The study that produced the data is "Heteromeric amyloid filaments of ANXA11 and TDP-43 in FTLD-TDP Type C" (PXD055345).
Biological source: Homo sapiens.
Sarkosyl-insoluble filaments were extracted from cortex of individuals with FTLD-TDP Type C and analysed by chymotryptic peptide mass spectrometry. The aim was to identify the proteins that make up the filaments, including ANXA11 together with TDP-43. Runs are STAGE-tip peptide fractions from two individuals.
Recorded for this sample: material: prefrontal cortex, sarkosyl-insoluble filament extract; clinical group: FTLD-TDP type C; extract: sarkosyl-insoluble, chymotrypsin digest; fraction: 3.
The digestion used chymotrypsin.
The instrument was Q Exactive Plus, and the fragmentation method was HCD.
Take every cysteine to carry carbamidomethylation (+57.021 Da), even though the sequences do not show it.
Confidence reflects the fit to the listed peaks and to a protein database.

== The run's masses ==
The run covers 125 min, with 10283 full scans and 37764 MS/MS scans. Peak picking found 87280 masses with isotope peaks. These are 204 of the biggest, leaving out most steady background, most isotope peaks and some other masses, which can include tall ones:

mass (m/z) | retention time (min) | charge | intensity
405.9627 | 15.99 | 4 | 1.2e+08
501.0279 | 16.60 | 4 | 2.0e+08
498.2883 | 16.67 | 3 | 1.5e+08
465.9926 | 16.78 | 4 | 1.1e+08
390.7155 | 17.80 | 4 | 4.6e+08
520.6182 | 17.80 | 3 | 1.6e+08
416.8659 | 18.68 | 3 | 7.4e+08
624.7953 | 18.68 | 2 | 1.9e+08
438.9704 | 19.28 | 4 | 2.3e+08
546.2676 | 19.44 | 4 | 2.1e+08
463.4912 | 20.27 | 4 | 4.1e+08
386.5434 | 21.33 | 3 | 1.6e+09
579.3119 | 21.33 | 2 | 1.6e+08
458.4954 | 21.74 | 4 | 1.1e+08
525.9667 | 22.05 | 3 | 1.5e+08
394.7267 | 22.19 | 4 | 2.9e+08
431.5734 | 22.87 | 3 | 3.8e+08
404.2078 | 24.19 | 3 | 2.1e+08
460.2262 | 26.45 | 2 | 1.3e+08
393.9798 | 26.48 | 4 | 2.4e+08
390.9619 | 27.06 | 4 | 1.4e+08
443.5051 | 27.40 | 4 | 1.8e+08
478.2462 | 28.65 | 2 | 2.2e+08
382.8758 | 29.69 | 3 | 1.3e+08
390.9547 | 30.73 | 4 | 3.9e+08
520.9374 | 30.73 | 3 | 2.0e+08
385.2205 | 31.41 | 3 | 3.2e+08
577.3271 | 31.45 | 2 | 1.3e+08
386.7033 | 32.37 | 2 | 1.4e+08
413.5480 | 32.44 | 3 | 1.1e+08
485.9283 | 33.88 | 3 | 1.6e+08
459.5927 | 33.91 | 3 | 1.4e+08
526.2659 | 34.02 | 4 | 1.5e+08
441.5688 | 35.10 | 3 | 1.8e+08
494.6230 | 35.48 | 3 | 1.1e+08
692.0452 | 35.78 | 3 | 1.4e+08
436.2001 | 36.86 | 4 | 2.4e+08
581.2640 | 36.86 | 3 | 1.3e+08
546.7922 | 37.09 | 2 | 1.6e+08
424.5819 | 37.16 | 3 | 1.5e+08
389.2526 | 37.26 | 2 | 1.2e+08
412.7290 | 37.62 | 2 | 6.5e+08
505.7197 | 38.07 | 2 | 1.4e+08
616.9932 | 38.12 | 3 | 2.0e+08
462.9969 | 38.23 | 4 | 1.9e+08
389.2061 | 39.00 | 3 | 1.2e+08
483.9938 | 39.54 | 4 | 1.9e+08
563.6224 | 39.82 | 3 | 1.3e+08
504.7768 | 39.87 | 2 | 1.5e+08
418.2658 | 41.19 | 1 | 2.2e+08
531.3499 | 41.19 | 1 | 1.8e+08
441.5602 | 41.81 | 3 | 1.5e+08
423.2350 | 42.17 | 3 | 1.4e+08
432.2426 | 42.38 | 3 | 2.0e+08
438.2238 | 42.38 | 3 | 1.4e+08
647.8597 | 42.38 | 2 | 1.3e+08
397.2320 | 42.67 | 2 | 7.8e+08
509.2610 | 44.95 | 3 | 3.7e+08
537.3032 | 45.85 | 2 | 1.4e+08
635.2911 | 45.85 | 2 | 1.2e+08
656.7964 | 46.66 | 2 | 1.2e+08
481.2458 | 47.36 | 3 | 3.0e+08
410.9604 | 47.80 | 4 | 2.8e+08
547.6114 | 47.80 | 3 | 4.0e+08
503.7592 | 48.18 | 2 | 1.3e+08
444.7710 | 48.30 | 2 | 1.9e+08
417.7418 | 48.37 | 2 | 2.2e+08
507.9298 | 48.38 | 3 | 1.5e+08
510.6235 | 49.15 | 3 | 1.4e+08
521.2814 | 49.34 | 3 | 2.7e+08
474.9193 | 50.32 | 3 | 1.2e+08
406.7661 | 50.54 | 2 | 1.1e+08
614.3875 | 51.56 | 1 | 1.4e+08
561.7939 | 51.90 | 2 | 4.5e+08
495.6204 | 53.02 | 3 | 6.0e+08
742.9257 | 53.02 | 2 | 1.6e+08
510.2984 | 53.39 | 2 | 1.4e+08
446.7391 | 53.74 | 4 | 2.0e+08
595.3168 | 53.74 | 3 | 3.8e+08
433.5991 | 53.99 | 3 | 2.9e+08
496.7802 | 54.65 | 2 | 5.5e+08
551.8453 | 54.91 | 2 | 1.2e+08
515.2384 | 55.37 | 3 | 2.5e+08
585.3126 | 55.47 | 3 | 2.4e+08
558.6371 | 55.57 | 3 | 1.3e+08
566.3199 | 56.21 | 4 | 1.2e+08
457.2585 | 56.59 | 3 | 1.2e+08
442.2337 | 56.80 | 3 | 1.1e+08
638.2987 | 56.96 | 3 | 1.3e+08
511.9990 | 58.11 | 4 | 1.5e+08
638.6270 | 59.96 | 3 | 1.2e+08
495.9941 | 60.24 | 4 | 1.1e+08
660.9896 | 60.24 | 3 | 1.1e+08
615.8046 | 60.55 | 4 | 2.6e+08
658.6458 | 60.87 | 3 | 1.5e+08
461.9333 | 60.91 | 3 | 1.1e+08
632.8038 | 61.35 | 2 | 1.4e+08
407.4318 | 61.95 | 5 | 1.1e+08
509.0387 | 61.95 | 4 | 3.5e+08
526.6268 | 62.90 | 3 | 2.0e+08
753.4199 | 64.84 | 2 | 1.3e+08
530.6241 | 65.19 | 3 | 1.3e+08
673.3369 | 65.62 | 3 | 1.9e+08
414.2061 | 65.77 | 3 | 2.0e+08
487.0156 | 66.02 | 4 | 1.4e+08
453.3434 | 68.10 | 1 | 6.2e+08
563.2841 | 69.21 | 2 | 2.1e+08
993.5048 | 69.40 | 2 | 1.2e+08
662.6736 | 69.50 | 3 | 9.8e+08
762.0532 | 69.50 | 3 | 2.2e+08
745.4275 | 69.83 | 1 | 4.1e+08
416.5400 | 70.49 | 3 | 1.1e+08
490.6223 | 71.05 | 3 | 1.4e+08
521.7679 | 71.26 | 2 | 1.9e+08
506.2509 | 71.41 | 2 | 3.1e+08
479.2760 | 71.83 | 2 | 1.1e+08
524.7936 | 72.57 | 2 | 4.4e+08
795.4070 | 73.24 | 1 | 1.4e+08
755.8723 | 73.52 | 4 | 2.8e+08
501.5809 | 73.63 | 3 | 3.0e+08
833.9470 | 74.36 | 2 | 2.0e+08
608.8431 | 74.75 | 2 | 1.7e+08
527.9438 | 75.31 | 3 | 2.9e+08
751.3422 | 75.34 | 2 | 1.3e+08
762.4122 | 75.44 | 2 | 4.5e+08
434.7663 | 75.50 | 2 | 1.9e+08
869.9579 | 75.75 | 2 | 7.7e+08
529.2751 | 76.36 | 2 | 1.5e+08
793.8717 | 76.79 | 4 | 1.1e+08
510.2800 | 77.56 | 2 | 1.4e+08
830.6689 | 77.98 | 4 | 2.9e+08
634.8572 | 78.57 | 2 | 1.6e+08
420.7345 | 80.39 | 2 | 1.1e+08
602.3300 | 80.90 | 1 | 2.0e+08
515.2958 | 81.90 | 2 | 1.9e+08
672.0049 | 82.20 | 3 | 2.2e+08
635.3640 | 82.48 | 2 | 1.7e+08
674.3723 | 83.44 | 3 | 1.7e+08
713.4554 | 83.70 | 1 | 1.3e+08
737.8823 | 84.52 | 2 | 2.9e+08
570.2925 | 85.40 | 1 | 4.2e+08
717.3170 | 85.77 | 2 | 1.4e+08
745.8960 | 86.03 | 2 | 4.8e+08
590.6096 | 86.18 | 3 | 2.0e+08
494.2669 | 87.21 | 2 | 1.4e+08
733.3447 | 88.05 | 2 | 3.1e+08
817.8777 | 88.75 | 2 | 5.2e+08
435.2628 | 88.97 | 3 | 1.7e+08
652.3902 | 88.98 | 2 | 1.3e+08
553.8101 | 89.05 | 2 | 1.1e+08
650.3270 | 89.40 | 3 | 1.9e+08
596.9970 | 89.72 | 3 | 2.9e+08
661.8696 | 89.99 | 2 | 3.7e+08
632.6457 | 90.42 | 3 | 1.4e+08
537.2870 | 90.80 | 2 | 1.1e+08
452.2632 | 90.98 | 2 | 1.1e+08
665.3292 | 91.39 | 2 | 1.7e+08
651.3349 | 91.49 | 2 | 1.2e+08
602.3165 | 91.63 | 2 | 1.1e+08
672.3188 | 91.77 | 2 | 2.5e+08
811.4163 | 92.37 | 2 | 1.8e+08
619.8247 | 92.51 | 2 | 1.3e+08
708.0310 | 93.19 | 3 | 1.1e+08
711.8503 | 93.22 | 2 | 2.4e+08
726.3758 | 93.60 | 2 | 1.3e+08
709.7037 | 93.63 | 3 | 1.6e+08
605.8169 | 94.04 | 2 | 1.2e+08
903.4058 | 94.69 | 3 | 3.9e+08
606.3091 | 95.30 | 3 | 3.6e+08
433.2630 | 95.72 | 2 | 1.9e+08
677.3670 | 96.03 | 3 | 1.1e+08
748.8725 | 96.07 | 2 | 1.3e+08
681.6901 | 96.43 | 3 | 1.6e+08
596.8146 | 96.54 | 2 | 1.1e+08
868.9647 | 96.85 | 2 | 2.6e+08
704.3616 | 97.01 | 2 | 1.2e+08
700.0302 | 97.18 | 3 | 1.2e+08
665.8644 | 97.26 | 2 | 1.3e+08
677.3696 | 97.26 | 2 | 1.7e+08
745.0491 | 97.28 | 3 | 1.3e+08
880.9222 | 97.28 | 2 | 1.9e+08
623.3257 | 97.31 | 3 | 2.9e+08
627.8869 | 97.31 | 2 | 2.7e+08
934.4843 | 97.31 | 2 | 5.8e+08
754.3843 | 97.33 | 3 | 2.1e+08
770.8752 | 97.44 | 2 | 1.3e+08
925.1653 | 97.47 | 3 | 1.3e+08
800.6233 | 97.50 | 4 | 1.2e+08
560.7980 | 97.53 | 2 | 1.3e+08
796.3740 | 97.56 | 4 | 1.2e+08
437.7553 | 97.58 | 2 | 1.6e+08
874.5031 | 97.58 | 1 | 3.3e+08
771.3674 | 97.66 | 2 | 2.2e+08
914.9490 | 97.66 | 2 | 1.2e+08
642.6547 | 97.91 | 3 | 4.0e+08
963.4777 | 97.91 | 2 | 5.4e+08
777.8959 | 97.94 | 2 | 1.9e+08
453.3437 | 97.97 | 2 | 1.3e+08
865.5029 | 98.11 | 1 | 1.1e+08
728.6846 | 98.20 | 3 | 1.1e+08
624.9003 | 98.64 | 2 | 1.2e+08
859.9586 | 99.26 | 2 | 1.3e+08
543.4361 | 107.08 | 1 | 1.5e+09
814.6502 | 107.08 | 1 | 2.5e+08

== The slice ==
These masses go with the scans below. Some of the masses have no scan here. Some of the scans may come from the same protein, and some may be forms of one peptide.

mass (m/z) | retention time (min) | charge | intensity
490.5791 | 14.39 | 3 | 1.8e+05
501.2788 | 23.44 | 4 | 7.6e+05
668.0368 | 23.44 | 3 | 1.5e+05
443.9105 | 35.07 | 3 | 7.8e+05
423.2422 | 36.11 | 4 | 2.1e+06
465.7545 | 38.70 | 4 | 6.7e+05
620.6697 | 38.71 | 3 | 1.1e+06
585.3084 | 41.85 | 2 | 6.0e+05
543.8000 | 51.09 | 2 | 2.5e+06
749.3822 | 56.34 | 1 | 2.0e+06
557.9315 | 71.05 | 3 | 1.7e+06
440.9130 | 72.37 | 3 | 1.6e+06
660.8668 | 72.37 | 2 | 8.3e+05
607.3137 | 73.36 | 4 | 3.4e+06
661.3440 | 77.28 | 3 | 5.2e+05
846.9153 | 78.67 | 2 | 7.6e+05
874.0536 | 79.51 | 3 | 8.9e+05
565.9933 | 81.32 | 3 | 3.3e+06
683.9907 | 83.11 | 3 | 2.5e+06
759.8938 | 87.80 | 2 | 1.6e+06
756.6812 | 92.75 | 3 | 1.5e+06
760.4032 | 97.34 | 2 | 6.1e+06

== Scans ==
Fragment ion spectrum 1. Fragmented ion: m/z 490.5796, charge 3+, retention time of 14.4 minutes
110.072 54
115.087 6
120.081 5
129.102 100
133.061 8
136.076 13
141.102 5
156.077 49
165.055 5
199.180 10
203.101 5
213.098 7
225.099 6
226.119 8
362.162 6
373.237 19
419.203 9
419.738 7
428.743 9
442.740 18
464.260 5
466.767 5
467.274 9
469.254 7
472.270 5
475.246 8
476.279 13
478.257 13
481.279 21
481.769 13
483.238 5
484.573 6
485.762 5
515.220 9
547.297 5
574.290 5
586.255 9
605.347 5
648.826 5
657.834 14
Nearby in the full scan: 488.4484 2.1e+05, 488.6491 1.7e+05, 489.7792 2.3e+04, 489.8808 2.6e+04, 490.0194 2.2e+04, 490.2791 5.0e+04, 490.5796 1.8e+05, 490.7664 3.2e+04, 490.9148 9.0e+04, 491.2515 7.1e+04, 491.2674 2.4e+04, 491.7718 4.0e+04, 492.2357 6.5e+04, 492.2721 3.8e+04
Fragment assignments: imm H = 110.072; y1 = 156.077; b7++ = 442.740; b13++ = 657.834; b8++ = 478.257; y6 = 515.220; y7 = 586.255; b3 = 419.203; y2 = 213.098; b8-H2O++ = 469.254; p-H2O+++ = 484.573; internal SH = 225.099; y8++ = 362.162; b4 = 547.297; imm F = 120.081; b13-H2O++ = 648.826
Likeliest peptide: RFDKLSHASSGAGH (prob. 99%)
Source protein: Rap1 GTPase-activating protein 2 (RAP1GAP2, Q684P5)

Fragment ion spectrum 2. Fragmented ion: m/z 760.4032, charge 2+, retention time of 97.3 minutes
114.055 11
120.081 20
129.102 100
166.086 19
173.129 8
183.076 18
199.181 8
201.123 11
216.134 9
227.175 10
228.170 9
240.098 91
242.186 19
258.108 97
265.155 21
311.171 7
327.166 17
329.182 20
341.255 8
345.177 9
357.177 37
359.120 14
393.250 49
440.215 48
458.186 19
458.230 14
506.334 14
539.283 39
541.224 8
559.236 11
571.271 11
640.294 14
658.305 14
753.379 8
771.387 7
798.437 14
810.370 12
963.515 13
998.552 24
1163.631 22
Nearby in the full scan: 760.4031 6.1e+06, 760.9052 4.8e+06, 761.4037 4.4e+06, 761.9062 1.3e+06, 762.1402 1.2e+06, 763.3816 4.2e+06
Fragment assignments: b3 = 258.108; b3-H2O = 240.098; y3 = 393.250; b5-H2O = 440.215; b6-H2O = 539.283; b4 = 357.177; y10 = 1163.631; y2 = 265.155; imm F = 120.081; a4 = 329.182; internal VNDE = 458.186; internal IK = 242.186; y1 = 166.086; b2-H2O = 183.076; internal NDE = 359.120; y4 = 506.334; y8 = 963.515; b1 = 114.055; internal VT = 201.123; internal SGVT = 345.177; internal KV = 228.170; internal VIK = 341.255; internal VT-CO = 173.129
Likeliest peptide: [Acetyl]-ASGVTVNDEVIKVF (prob. 99%)
Source protein: Cofilin-2 (CFL2, Q9Y281)

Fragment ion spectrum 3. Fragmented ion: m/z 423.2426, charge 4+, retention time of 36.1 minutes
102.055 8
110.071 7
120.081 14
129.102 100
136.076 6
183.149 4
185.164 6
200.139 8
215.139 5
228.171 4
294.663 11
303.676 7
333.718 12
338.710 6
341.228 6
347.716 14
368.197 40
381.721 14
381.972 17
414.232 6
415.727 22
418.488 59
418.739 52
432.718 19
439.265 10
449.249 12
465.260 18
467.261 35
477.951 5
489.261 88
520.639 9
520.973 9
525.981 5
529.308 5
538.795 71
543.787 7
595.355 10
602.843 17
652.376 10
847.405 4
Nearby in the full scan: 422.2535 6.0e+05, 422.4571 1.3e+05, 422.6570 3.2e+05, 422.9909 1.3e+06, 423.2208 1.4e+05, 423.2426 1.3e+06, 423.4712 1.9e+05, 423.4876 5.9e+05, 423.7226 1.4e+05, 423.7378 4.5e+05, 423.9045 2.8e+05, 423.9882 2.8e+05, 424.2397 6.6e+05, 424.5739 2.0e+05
Fragment assignments: y7++ = 489.261; y8++ = 538.795; p-H2O++++ = 418.488; p-H2O++++ M+1 = 418.739; y5++ = 368.197; b5-H2O = 467.261; y6++ = 432.718; y9++ = 602.843; imm F = 120.081; b7-H2O++ = 347.716; b6-H2O = 595.355; y10++ = 652.376; y13+++ M+1 = 520.973; y13+++ = 520.639; internal AK = 200.139; a1 = 102.055; y4++ = 303.676; y11+++ = 477.951; internal KV = 228.171; y6-NH3 = 847.405
Likeliest peptide: EGAKVKVLEERQRF as its M+1 isotope (prob. 99%)
Source protein: Nuclear mitotic apparatus protein 1 (NUMA1, Q14980)

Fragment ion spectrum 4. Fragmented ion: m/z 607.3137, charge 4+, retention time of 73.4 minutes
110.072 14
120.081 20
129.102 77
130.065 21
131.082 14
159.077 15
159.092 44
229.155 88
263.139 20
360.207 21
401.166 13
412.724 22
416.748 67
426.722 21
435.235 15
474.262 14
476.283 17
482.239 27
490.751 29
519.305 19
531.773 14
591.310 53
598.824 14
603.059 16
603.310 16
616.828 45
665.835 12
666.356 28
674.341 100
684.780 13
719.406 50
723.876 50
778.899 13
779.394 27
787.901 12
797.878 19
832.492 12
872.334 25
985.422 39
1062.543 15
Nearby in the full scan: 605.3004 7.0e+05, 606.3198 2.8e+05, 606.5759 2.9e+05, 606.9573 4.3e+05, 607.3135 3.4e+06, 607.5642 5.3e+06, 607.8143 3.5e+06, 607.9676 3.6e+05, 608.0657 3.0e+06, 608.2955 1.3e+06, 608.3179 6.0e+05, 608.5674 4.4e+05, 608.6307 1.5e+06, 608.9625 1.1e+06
Fragment assignments: y12++ = 674.341; y7++ = 416.748; y5 = 591.310; y13++ = 723.876; y6 = 719.406; y11++ = 616.828; imm W = 159.092; b8++ = 490.751; b6 = 666.356; y14-NH3++ = 779.394; b8-NH3++ = 482.239; y6++ = 360.207; b7++ = 426.722; b5-H2O = 519.305; b14++ = 797.878; y4 = 476.283; p-NH3++++ M+1 = 603.310; p-NH3++++ = 603.059; b2 = 159.077; y9 = 1062.543; imm H = 110.072; y9++ = 531.773; y8++ = 474.262; a2 = 131.082; internal N[Deamidated]GLD = 401.166; y14-H2O++ = 778.899; y14++ = 787.901; y7 = 832.492; y12-NH3++ = 665.835
Likeliest peptide: TGIKHEWQVN[Deamidated]GLDDIKDRSTL (prob. 99%)
Source protein: Cofilin-2 (CFL2, Q9Y281)

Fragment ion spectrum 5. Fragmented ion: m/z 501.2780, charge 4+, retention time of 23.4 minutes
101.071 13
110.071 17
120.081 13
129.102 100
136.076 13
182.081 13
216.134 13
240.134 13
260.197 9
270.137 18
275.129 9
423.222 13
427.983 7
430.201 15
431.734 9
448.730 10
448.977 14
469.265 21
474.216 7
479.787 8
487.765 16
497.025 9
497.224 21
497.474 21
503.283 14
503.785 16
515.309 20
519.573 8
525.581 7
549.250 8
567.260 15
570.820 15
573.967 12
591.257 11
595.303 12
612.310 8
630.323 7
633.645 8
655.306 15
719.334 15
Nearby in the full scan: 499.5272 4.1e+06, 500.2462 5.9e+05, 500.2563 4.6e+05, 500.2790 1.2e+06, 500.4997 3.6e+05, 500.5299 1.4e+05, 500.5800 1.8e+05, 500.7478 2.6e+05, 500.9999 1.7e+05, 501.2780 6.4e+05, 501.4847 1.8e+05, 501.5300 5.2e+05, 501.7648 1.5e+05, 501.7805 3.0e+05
Fragment assignments: y9++ = 515.309; y10-NH3++ = 570.820; imm Q = 101.071; b8++ = 423.222; b2 = 216.134; y2 = 260.197; p-NH3++++ = 497.025; y8++ = 479.787
Likeliest peptide: SKKLADSDQASKVQQQKL (prob. 90%)
Source protein: Nuclear mitotic apparatus protein 1 (NUMA1, Q14980)

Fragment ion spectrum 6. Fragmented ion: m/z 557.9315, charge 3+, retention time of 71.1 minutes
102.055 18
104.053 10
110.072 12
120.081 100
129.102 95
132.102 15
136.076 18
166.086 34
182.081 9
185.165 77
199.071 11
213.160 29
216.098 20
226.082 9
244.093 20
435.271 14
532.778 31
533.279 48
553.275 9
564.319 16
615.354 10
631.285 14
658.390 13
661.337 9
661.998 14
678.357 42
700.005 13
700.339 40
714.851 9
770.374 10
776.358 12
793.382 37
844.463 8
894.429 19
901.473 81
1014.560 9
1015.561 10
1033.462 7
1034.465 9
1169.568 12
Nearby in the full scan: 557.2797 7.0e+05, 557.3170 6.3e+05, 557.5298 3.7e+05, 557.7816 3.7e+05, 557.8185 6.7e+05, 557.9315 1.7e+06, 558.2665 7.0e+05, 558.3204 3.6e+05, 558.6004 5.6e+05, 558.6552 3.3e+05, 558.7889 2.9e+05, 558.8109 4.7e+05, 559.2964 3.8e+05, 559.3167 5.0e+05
Fragment assignments: imm F = 120.081; y5 = 678.357; y6 = 793.382; y1 = 166.086; b2 = 244.093; a2 = 216.098; y7 = 894.429; imm E = 102.055; y4 = 564.319; y3 = 435.271; b6 = 631.285; y6-NH3 = 776.358; y10 = 1169.568; y13-H2O++ = 770.374; imm M = 104.053; b2-H2O = 226.082; y12++ = 714.851
Likeliest peptide: NEMKGAFTDNERIF (prob. 99%)
Source protein: Presequence protease, mitochondrial (PITRM1, Q5JRX3)

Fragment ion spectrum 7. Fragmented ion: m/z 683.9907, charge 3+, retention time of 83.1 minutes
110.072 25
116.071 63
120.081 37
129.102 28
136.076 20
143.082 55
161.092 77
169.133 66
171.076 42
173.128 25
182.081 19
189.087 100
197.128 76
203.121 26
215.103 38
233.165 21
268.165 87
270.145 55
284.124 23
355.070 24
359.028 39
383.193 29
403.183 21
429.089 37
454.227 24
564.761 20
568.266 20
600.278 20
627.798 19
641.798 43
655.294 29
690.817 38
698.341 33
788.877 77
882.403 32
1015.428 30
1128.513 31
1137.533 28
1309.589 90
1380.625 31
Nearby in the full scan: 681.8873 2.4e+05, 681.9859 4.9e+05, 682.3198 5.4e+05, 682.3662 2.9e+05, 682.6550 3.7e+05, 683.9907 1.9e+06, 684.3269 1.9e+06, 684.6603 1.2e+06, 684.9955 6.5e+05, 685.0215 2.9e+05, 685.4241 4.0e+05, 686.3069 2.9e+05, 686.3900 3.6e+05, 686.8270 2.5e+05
Fragment assignments: b2 = 189.087; y11 = 1309.589; internal APV = 268.165; a2 = 161.092; y14++ = 788.877; internal PV = 197.128; internal PV-CO = 169.133; b3-H2O = 270.145; b2-H2O = 171.076; y12++ = 690.817; internal VD = 215.103; imm F = 120.081; y12 = 1380.625; internal VDAP = 383.193; y11++ = 655.294; imm H = 110.072; internal DAP = 284.124; b4 = 403.183; imm Y = 136.076; y1 = 182.081
Likeliest peptide: STVDAPVAPSDKGMDHFLY (prob. 90%)
Source protein: Presequence protease, mitochondrial (PITRM1, Q5JRX3)

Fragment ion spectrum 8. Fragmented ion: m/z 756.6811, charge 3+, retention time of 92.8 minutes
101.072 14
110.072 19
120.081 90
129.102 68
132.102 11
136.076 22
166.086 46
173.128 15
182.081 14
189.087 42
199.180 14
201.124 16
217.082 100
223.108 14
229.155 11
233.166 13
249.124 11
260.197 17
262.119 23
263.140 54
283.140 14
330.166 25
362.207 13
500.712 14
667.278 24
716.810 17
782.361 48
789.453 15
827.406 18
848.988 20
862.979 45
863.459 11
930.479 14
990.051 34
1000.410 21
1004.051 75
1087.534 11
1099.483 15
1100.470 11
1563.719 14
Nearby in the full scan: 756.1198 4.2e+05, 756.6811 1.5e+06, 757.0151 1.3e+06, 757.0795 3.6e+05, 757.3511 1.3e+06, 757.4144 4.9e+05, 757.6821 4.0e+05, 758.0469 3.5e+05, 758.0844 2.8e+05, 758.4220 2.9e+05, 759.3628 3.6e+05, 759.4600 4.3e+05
Fragment assignments: b2 = 217.082; imm F = 120.081; y12++ = 782.361; a2 = 189.087; b3 = 330.166; imm H = 110.072; y12 = 1563.719; y1 = 132.102
Likeliest peptide: SEIFNNPCFEEEEHFKVL (prob. 60%)
Source protein: Presequence protease, mitochondrial (PITRM1, Q5JRX3), if the peptide is right

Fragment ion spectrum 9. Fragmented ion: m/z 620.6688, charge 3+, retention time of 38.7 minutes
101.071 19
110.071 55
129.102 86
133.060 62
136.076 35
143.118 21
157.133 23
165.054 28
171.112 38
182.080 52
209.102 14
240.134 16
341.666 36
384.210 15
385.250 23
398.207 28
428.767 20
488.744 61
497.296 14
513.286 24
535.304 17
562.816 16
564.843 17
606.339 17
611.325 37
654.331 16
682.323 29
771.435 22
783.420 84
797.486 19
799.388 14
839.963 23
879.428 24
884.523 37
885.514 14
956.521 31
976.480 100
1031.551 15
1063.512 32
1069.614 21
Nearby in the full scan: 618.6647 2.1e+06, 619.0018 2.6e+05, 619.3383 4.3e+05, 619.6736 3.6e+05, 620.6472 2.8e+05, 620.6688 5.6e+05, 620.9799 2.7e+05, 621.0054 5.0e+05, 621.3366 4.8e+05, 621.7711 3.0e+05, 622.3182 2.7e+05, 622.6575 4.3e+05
Fragment assignments: y8 = 976.480; b14++ = 783.420; y8++ = 488.744; y1 = 182.080; b8 = 884.523; imm Y = 136.076; y9 = 1063.512; internal PGDRQQ = 682.323; y7 = 879.428; b15++ = 839.963; b7 = 797.486; imm Q = 101.071; b2-NH3 = 240.134
Likeliest peptide: KQKVEALSPGDRQQIY (prob. 90%)
Source protein: Presequence protease, mitochondrial (PITRM1, Q5JRX3)

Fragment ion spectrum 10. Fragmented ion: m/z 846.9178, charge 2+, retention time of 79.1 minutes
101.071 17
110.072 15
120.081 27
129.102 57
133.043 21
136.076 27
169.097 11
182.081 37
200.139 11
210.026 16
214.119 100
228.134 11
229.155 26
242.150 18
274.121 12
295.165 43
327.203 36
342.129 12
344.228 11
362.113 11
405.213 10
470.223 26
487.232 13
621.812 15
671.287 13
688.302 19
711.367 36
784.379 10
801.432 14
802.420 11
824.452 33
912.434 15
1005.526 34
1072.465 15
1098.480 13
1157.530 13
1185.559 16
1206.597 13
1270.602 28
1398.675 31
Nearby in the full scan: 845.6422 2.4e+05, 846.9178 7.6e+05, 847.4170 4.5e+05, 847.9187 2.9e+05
Fragment assignments: b2 = 214.119; y2 = 295.165; y1 = 182.081; internal PEDKLQ = 711.367; b3 = 327.203; y8 = 1005.526; b12 = 1398.675; b11 = 1270.602; imm Y = 136.076; internal PEDK = 470.223; imm C(cam) = 133.043; b6 = 688.302; internal LQ = 242.150; imm Q = 101.071; b10 = 1157.530; b6-NH3 = 671.287; y10 = 1206.597; b4 = 487.232; internal LC = 274.121; internal PED = 342.129; internal CSN = 362.113; internal NL = 228.134; internal NL-CO = 200.139; y3-H2O = 405.213
Likeliest peptide: VNLCSNPEDKLQIY (prob. 99%)
Source protein: Cullin-5 (CUL5, Q93034)

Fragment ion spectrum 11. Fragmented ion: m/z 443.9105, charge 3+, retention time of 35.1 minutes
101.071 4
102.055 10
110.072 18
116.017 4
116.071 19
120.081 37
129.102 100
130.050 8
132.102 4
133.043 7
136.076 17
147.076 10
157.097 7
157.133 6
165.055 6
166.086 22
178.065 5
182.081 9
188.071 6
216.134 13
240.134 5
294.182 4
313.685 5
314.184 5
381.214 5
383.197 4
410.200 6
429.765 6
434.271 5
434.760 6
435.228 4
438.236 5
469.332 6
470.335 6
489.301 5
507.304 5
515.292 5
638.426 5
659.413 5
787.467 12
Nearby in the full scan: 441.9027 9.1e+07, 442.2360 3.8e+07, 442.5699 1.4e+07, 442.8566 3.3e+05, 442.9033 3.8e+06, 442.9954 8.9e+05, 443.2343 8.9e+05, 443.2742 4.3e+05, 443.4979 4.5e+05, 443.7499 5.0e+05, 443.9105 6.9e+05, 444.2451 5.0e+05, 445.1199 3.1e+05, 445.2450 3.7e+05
Fragment assignments: b2-H2O++ = 120.081; y1 = 166.086; imm H = 110.072; imm E = 102.055; b7-NH3++ = 410.200; p-NH3+++ = 438.236; y3 = 381.214; b4 = 507.304; b2-NH3 = 240.134; imm Q = 101.071; b6++ = 383.197; y2 = 294.182
Likeliest peptide: KQIHEEALSKF (prob. 99%)
Source protein: Presequence protease, mitochondrial (PITRM1, Q5JRX3)

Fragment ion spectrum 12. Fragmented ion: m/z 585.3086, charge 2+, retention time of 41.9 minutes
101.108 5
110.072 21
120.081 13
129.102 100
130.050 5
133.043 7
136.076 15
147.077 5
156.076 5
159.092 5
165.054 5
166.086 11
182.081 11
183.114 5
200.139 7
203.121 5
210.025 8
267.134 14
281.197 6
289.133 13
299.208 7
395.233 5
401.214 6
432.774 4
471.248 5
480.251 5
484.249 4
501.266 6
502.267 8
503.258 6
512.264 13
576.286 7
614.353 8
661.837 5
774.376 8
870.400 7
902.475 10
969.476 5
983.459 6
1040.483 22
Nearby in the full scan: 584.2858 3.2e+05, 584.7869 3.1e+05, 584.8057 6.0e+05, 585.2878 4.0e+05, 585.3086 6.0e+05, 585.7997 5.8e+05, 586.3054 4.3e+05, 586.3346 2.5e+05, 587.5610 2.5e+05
Fragment assignments: y2 = 267.134; imm F = 120.081; y1 = 166.086; b8 = 902.475; b7 = 774.376; b9++ = 502.267; b6 = 614.353; p-NH3++ = 576.286; imm C(cam) = 133.043; b3 = 299.208; y7 = 870.400; b2 = 200.139; b3-H2O = 281.197; b5 = 501.266; y8 = 969.476; y3 = 395.233; a1 = 101.108; b2-NH3 = 183.114
Likeliest peptide: KAVSDICKTF as its M+1 isotope (prob. 99%)
Source protein: Fermitin family homolog 2 (FERMT2, Q96AC1)

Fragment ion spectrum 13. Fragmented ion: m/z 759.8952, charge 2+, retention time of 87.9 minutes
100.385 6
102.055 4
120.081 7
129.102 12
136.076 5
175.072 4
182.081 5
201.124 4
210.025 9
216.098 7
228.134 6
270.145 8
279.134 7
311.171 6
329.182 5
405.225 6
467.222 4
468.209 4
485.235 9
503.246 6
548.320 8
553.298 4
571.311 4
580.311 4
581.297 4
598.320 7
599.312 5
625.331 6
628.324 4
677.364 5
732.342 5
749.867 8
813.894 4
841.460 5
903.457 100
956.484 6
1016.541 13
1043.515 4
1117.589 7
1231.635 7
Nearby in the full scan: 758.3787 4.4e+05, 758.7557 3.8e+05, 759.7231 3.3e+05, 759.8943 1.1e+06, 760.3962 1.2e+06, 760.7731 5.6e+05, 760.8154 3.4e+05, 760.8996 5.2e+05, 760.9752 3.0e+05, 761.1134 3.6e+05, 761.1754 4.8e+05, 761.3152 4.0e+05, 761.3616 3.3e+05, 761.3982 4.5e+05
Fragment assignments: y7 = 903.457; y8 = 1016.541; b5-H2O = 485.235; b3-H2O = 270.145; y4 = 548.320; internal NT = 216.098; y9 = 1117.589; y2 = 279.134; b6-H2O = 598.320; y10 = 1231.635; internal LN = 228.134; internal LNT-H2O = 311.171; internal PEELR = 625.331; b5 = 503.246; internal LNT = 329.182; y5 = 677.364; y1 = 182.081; imm Y = 136.076; internal SL = 201.124; imm E = 102.055; b2 = 175.072
Likeliest peptide: SSLNTLPEELRPY (prob. 99%)
Source protein: Presequence protease, mitochondrial (PITRM1, Q5JRX3)

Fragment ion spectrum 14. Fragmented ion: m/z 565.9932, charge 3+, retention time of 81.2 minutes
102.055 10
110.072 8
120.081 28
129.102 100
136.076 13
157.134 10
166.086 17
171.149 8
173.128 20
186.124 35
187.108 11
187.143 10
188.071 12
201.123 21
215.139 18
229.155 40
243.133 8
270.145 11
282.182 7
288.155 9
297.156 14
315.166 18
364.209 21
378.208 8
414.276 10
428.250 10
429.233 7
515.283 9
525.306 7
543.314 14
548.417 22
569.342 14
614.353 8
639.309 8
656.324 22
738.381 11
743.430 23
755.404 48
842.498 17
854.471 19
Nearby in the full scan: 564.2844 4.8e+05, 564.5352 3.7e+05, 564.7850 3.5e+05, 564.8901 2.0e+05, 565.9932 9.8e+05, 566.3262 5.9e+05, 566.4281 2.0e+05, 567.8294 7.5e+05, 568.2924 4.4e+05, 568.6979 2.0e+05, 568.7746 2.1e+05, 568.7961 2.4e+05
Fragment assignments: b8 = 755.404; y2 = 229.155; y7 = 743.430; b9 = 854.471; b3 = 315.166; y8 = 842.498; y5 = 543.314; b3-H2O = 297.156; b8-NH3 = 738.381; b4 = 428.250; imm E = 102.055; b7-NH3 = 639.309; b8++ = 378.208; internal VSLE = 429.233; y5-H2O = 525.306
Likeliest peptide: GEKLGGNVVVSLEGKPL (prob. 99%)
Source protein: Cofilin-2 (CFL2, Q9Y281)

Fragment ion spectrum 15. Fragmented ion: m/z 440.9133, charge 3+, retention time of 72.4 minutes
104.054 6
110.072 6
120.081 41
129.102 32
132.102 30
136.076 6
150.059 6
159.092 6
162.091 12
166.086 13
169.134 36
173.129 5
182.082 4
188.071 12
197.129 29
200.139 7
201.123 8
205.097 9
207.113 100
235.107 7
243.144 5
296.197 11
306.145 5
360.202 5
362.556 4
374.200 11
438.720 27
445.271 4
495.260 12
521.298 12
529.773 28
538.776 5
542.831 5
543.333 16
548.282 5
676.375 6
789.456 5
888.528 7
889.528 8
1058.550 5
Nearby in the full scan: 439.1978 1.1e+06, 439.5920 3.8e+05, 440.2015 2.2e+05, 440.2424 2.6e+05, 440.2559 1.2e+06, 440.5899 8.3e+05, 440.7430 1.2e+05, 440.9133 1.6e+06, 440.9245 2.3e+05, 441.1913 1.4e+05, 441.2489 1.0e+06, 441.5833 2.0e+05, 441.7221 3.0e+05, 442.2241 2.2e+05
Fragment assignments: y1 = 132.102; b9-H2O++ = 529.773; b7++ = 438.720; b4 = 521.298; b8++ = 495.260; b6++ = 374.200; a2 = 200.139; imm H = 110.072; b9++ = 538.776; b9-H2O = 1058.550
Likeliest peptide: NIRHPEELSLL (prob. 99%)
Source protein: Fermitin family homolog 2 (FERMT2, Q96AC1)

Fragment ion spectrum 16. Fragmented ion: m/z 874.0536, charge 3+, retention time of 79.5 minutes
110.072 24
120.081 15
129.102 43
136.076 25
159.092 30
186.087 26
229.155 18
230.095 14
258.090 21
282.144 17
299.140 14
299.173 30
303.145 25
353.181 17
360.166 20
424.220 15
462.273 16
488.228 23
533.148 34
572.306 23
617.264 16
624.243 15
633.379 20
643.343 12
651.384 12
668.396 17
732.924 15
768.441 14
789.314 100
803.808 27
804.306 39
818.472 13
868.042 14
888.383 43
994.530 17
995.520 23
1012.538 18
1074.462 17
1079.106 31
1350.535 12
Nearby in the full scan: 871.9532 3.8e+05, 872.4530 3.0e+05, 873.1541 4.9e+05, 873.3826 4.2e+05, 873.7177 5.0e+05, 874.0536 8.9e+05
Fragment assignments: y8 = 789.314; y9 = 888.383; y14++ M+1 = 804.306; internal PCCD = 533.148; imm W = 159.092; b3 = 299.173; y14++ = 803.808; b2 = 186.087; y2 = 303.145; imm H = 110.072; b11-NH3 = 995.520; y5 = 488.228; internal PC = 258.090; y3 = 360.166; b11 = 1012.538; y10 = 1074.462; b4-NH3 = 353.181; b11-H2O = 994.530; b3-NH3 = 282.144; y6 = 617.264; b5-NH3 = 424.220; imm F = 120.081; internal PC-CO = 230.095; b7-NH3 = 651.384
Likeliest peptide: QGIAAKVGTGEPCCDWVGDEGAGHF as its M+2 isotope (prob. 90%)
Source protein: 6-phosphogluconate dehydrogenase, decarboxylating (PGD, P52209)

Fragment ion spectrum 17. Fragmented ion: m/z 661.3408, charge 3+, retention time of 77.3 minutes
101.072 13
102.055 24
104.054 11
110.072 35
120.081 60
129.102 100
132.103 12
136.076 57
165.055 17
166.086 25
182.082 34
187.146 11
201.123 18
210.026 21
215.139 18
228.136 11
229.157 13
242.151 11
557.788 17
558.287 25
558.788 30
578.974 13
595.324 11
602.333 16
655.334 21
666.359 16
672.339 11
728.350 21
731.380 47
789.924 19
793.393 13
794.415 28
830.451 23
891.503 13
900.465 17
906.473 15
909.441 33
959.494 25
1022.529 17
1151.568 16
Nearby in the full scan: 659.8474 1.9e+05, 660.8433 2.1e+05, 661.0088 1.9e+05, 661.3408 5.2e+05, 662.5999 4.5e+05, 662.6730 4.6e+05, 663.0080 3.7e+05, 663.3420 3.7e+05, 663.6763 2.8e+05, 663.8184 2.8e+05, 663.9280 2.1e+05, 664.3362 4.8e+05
Fragment assignments: imm F = 120.081; imm Y = 136.076; b6 = 731.380; y1 = 182.082; y7 = 909.441; y6 = 794.415; b8 = 959.494; imm E = 102.055; b7 = 830.451; p-NH3+++ = 655.334; b15++ = 900.465; y8 = 1022.529; y5 = 666.359; b5 = 602.333; y9 = 1151.568; imm Q = 101.072; y4 = 595.324
Likeliest peptide: GRQFLEVELDQAREKY as its M+1 isotope (prob. 99%)
Source protein: Nuclear mitotic apparatus protein 1 (NUMA1, Q14980)

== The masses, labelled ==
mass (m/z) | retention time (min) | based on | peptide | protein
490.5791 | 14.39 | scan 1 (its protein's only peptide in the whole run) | RFDKLSHASSGAGH | RAP1GAP2 (rests on one peptide)
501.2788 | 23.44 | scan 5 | SKKLADSDQASKVQQQKL | NUMA1
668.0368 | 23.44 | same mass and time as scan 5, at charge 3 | SKKLADSDQASKVQQQKL | NUMA1
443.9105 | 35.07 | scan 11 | KQIHEEALSKF | PITRM1
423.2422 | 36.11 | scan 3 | EGAKVKVLEERQRF as its M+1 isotope | NUMA1
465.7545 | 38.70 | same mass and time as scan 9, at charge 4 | KQKVEALSPGDRQQIY | PITRM1
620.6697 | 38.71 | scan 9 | KQKVEALSPGDRQQIY | PITRM1
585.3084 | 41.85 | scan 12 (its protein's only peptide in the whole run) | KAVSDICKTF as its M+1 isotope | FERMT2 (rests on one peptide)
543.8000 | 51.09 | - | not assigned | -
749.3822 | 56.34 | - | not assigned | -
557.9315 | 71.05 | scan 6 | NEMKGAFTDNERIF | PITRM1
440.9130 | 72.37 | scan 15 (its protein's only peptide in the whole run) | NIRHPEELSLL | FERMT2 (rests on one peptide)
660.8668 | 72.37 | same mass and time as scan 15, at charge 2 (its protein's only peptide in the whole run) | NIRHPEELSLL | FERMT2 (rests on one peptide)
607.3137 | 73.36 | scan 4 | TGIKHEWQVN[Deamidated]GLDDIKDRSTL | CFL2
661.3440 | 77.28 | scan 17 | GRQFLEVELDQAREKY as its M+1 isotope | NUMA1
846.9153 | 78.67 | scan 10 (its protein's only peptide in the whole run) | VNLCSNPEDKLQIY | CUL5 (rests on one peptide)
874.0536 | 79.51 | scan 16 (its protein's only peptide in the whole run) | QGIAAKVGTGEPCCDWVGDEGAGHF as its M+2 isotope | PGD (rests on one peptide)
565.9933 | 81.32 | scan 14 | GEKLGGNVVVSLEGKPL | CFL2
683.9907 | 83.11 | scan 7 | STVDAPVAPSDKGMDHFLY | PITRM1
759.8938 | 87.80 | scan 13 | SSLNTLPEELRPY | PITRM1
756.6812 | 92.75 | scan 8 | SEIFNNPCFEEEEHFKVL (uncertain) | PITRM1, if the peptide is right
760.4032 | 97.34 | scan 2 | [Acetyl]-ASGVTVNDEVIKVF | CFL2

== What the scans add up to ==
- Scans 2, 4 and 14: 3 peptides of Cofilin-2 (CFL2, Q9Y281). These scans cover residues 2-15 and 129-166 of its 166 residues.
- Scans 3, 5 and 17: 3 peptides of Nuclear mitotic apparatus protein 1 (NUMA1, Q14980). These scans cover residues 1461-1476, 1513-1526 and 1555-1572 of its 2115 residues.
- Scans 6, 7, 9, 11 and 13: 5 peptides of Presequence protease, mitochondrial (PITRM1, Q5JRX3). These scans cover residues 204-217, 278-288, 523-538, 602-614 and 961-979 of its 1037 residues. Scan 8 may belong here too.
- Scans 12 and 15: 2 peptides of Fermitin family homolog 2 (FERMT2, Q96AC1). These scans cover residues 121-141 of its 680 residues.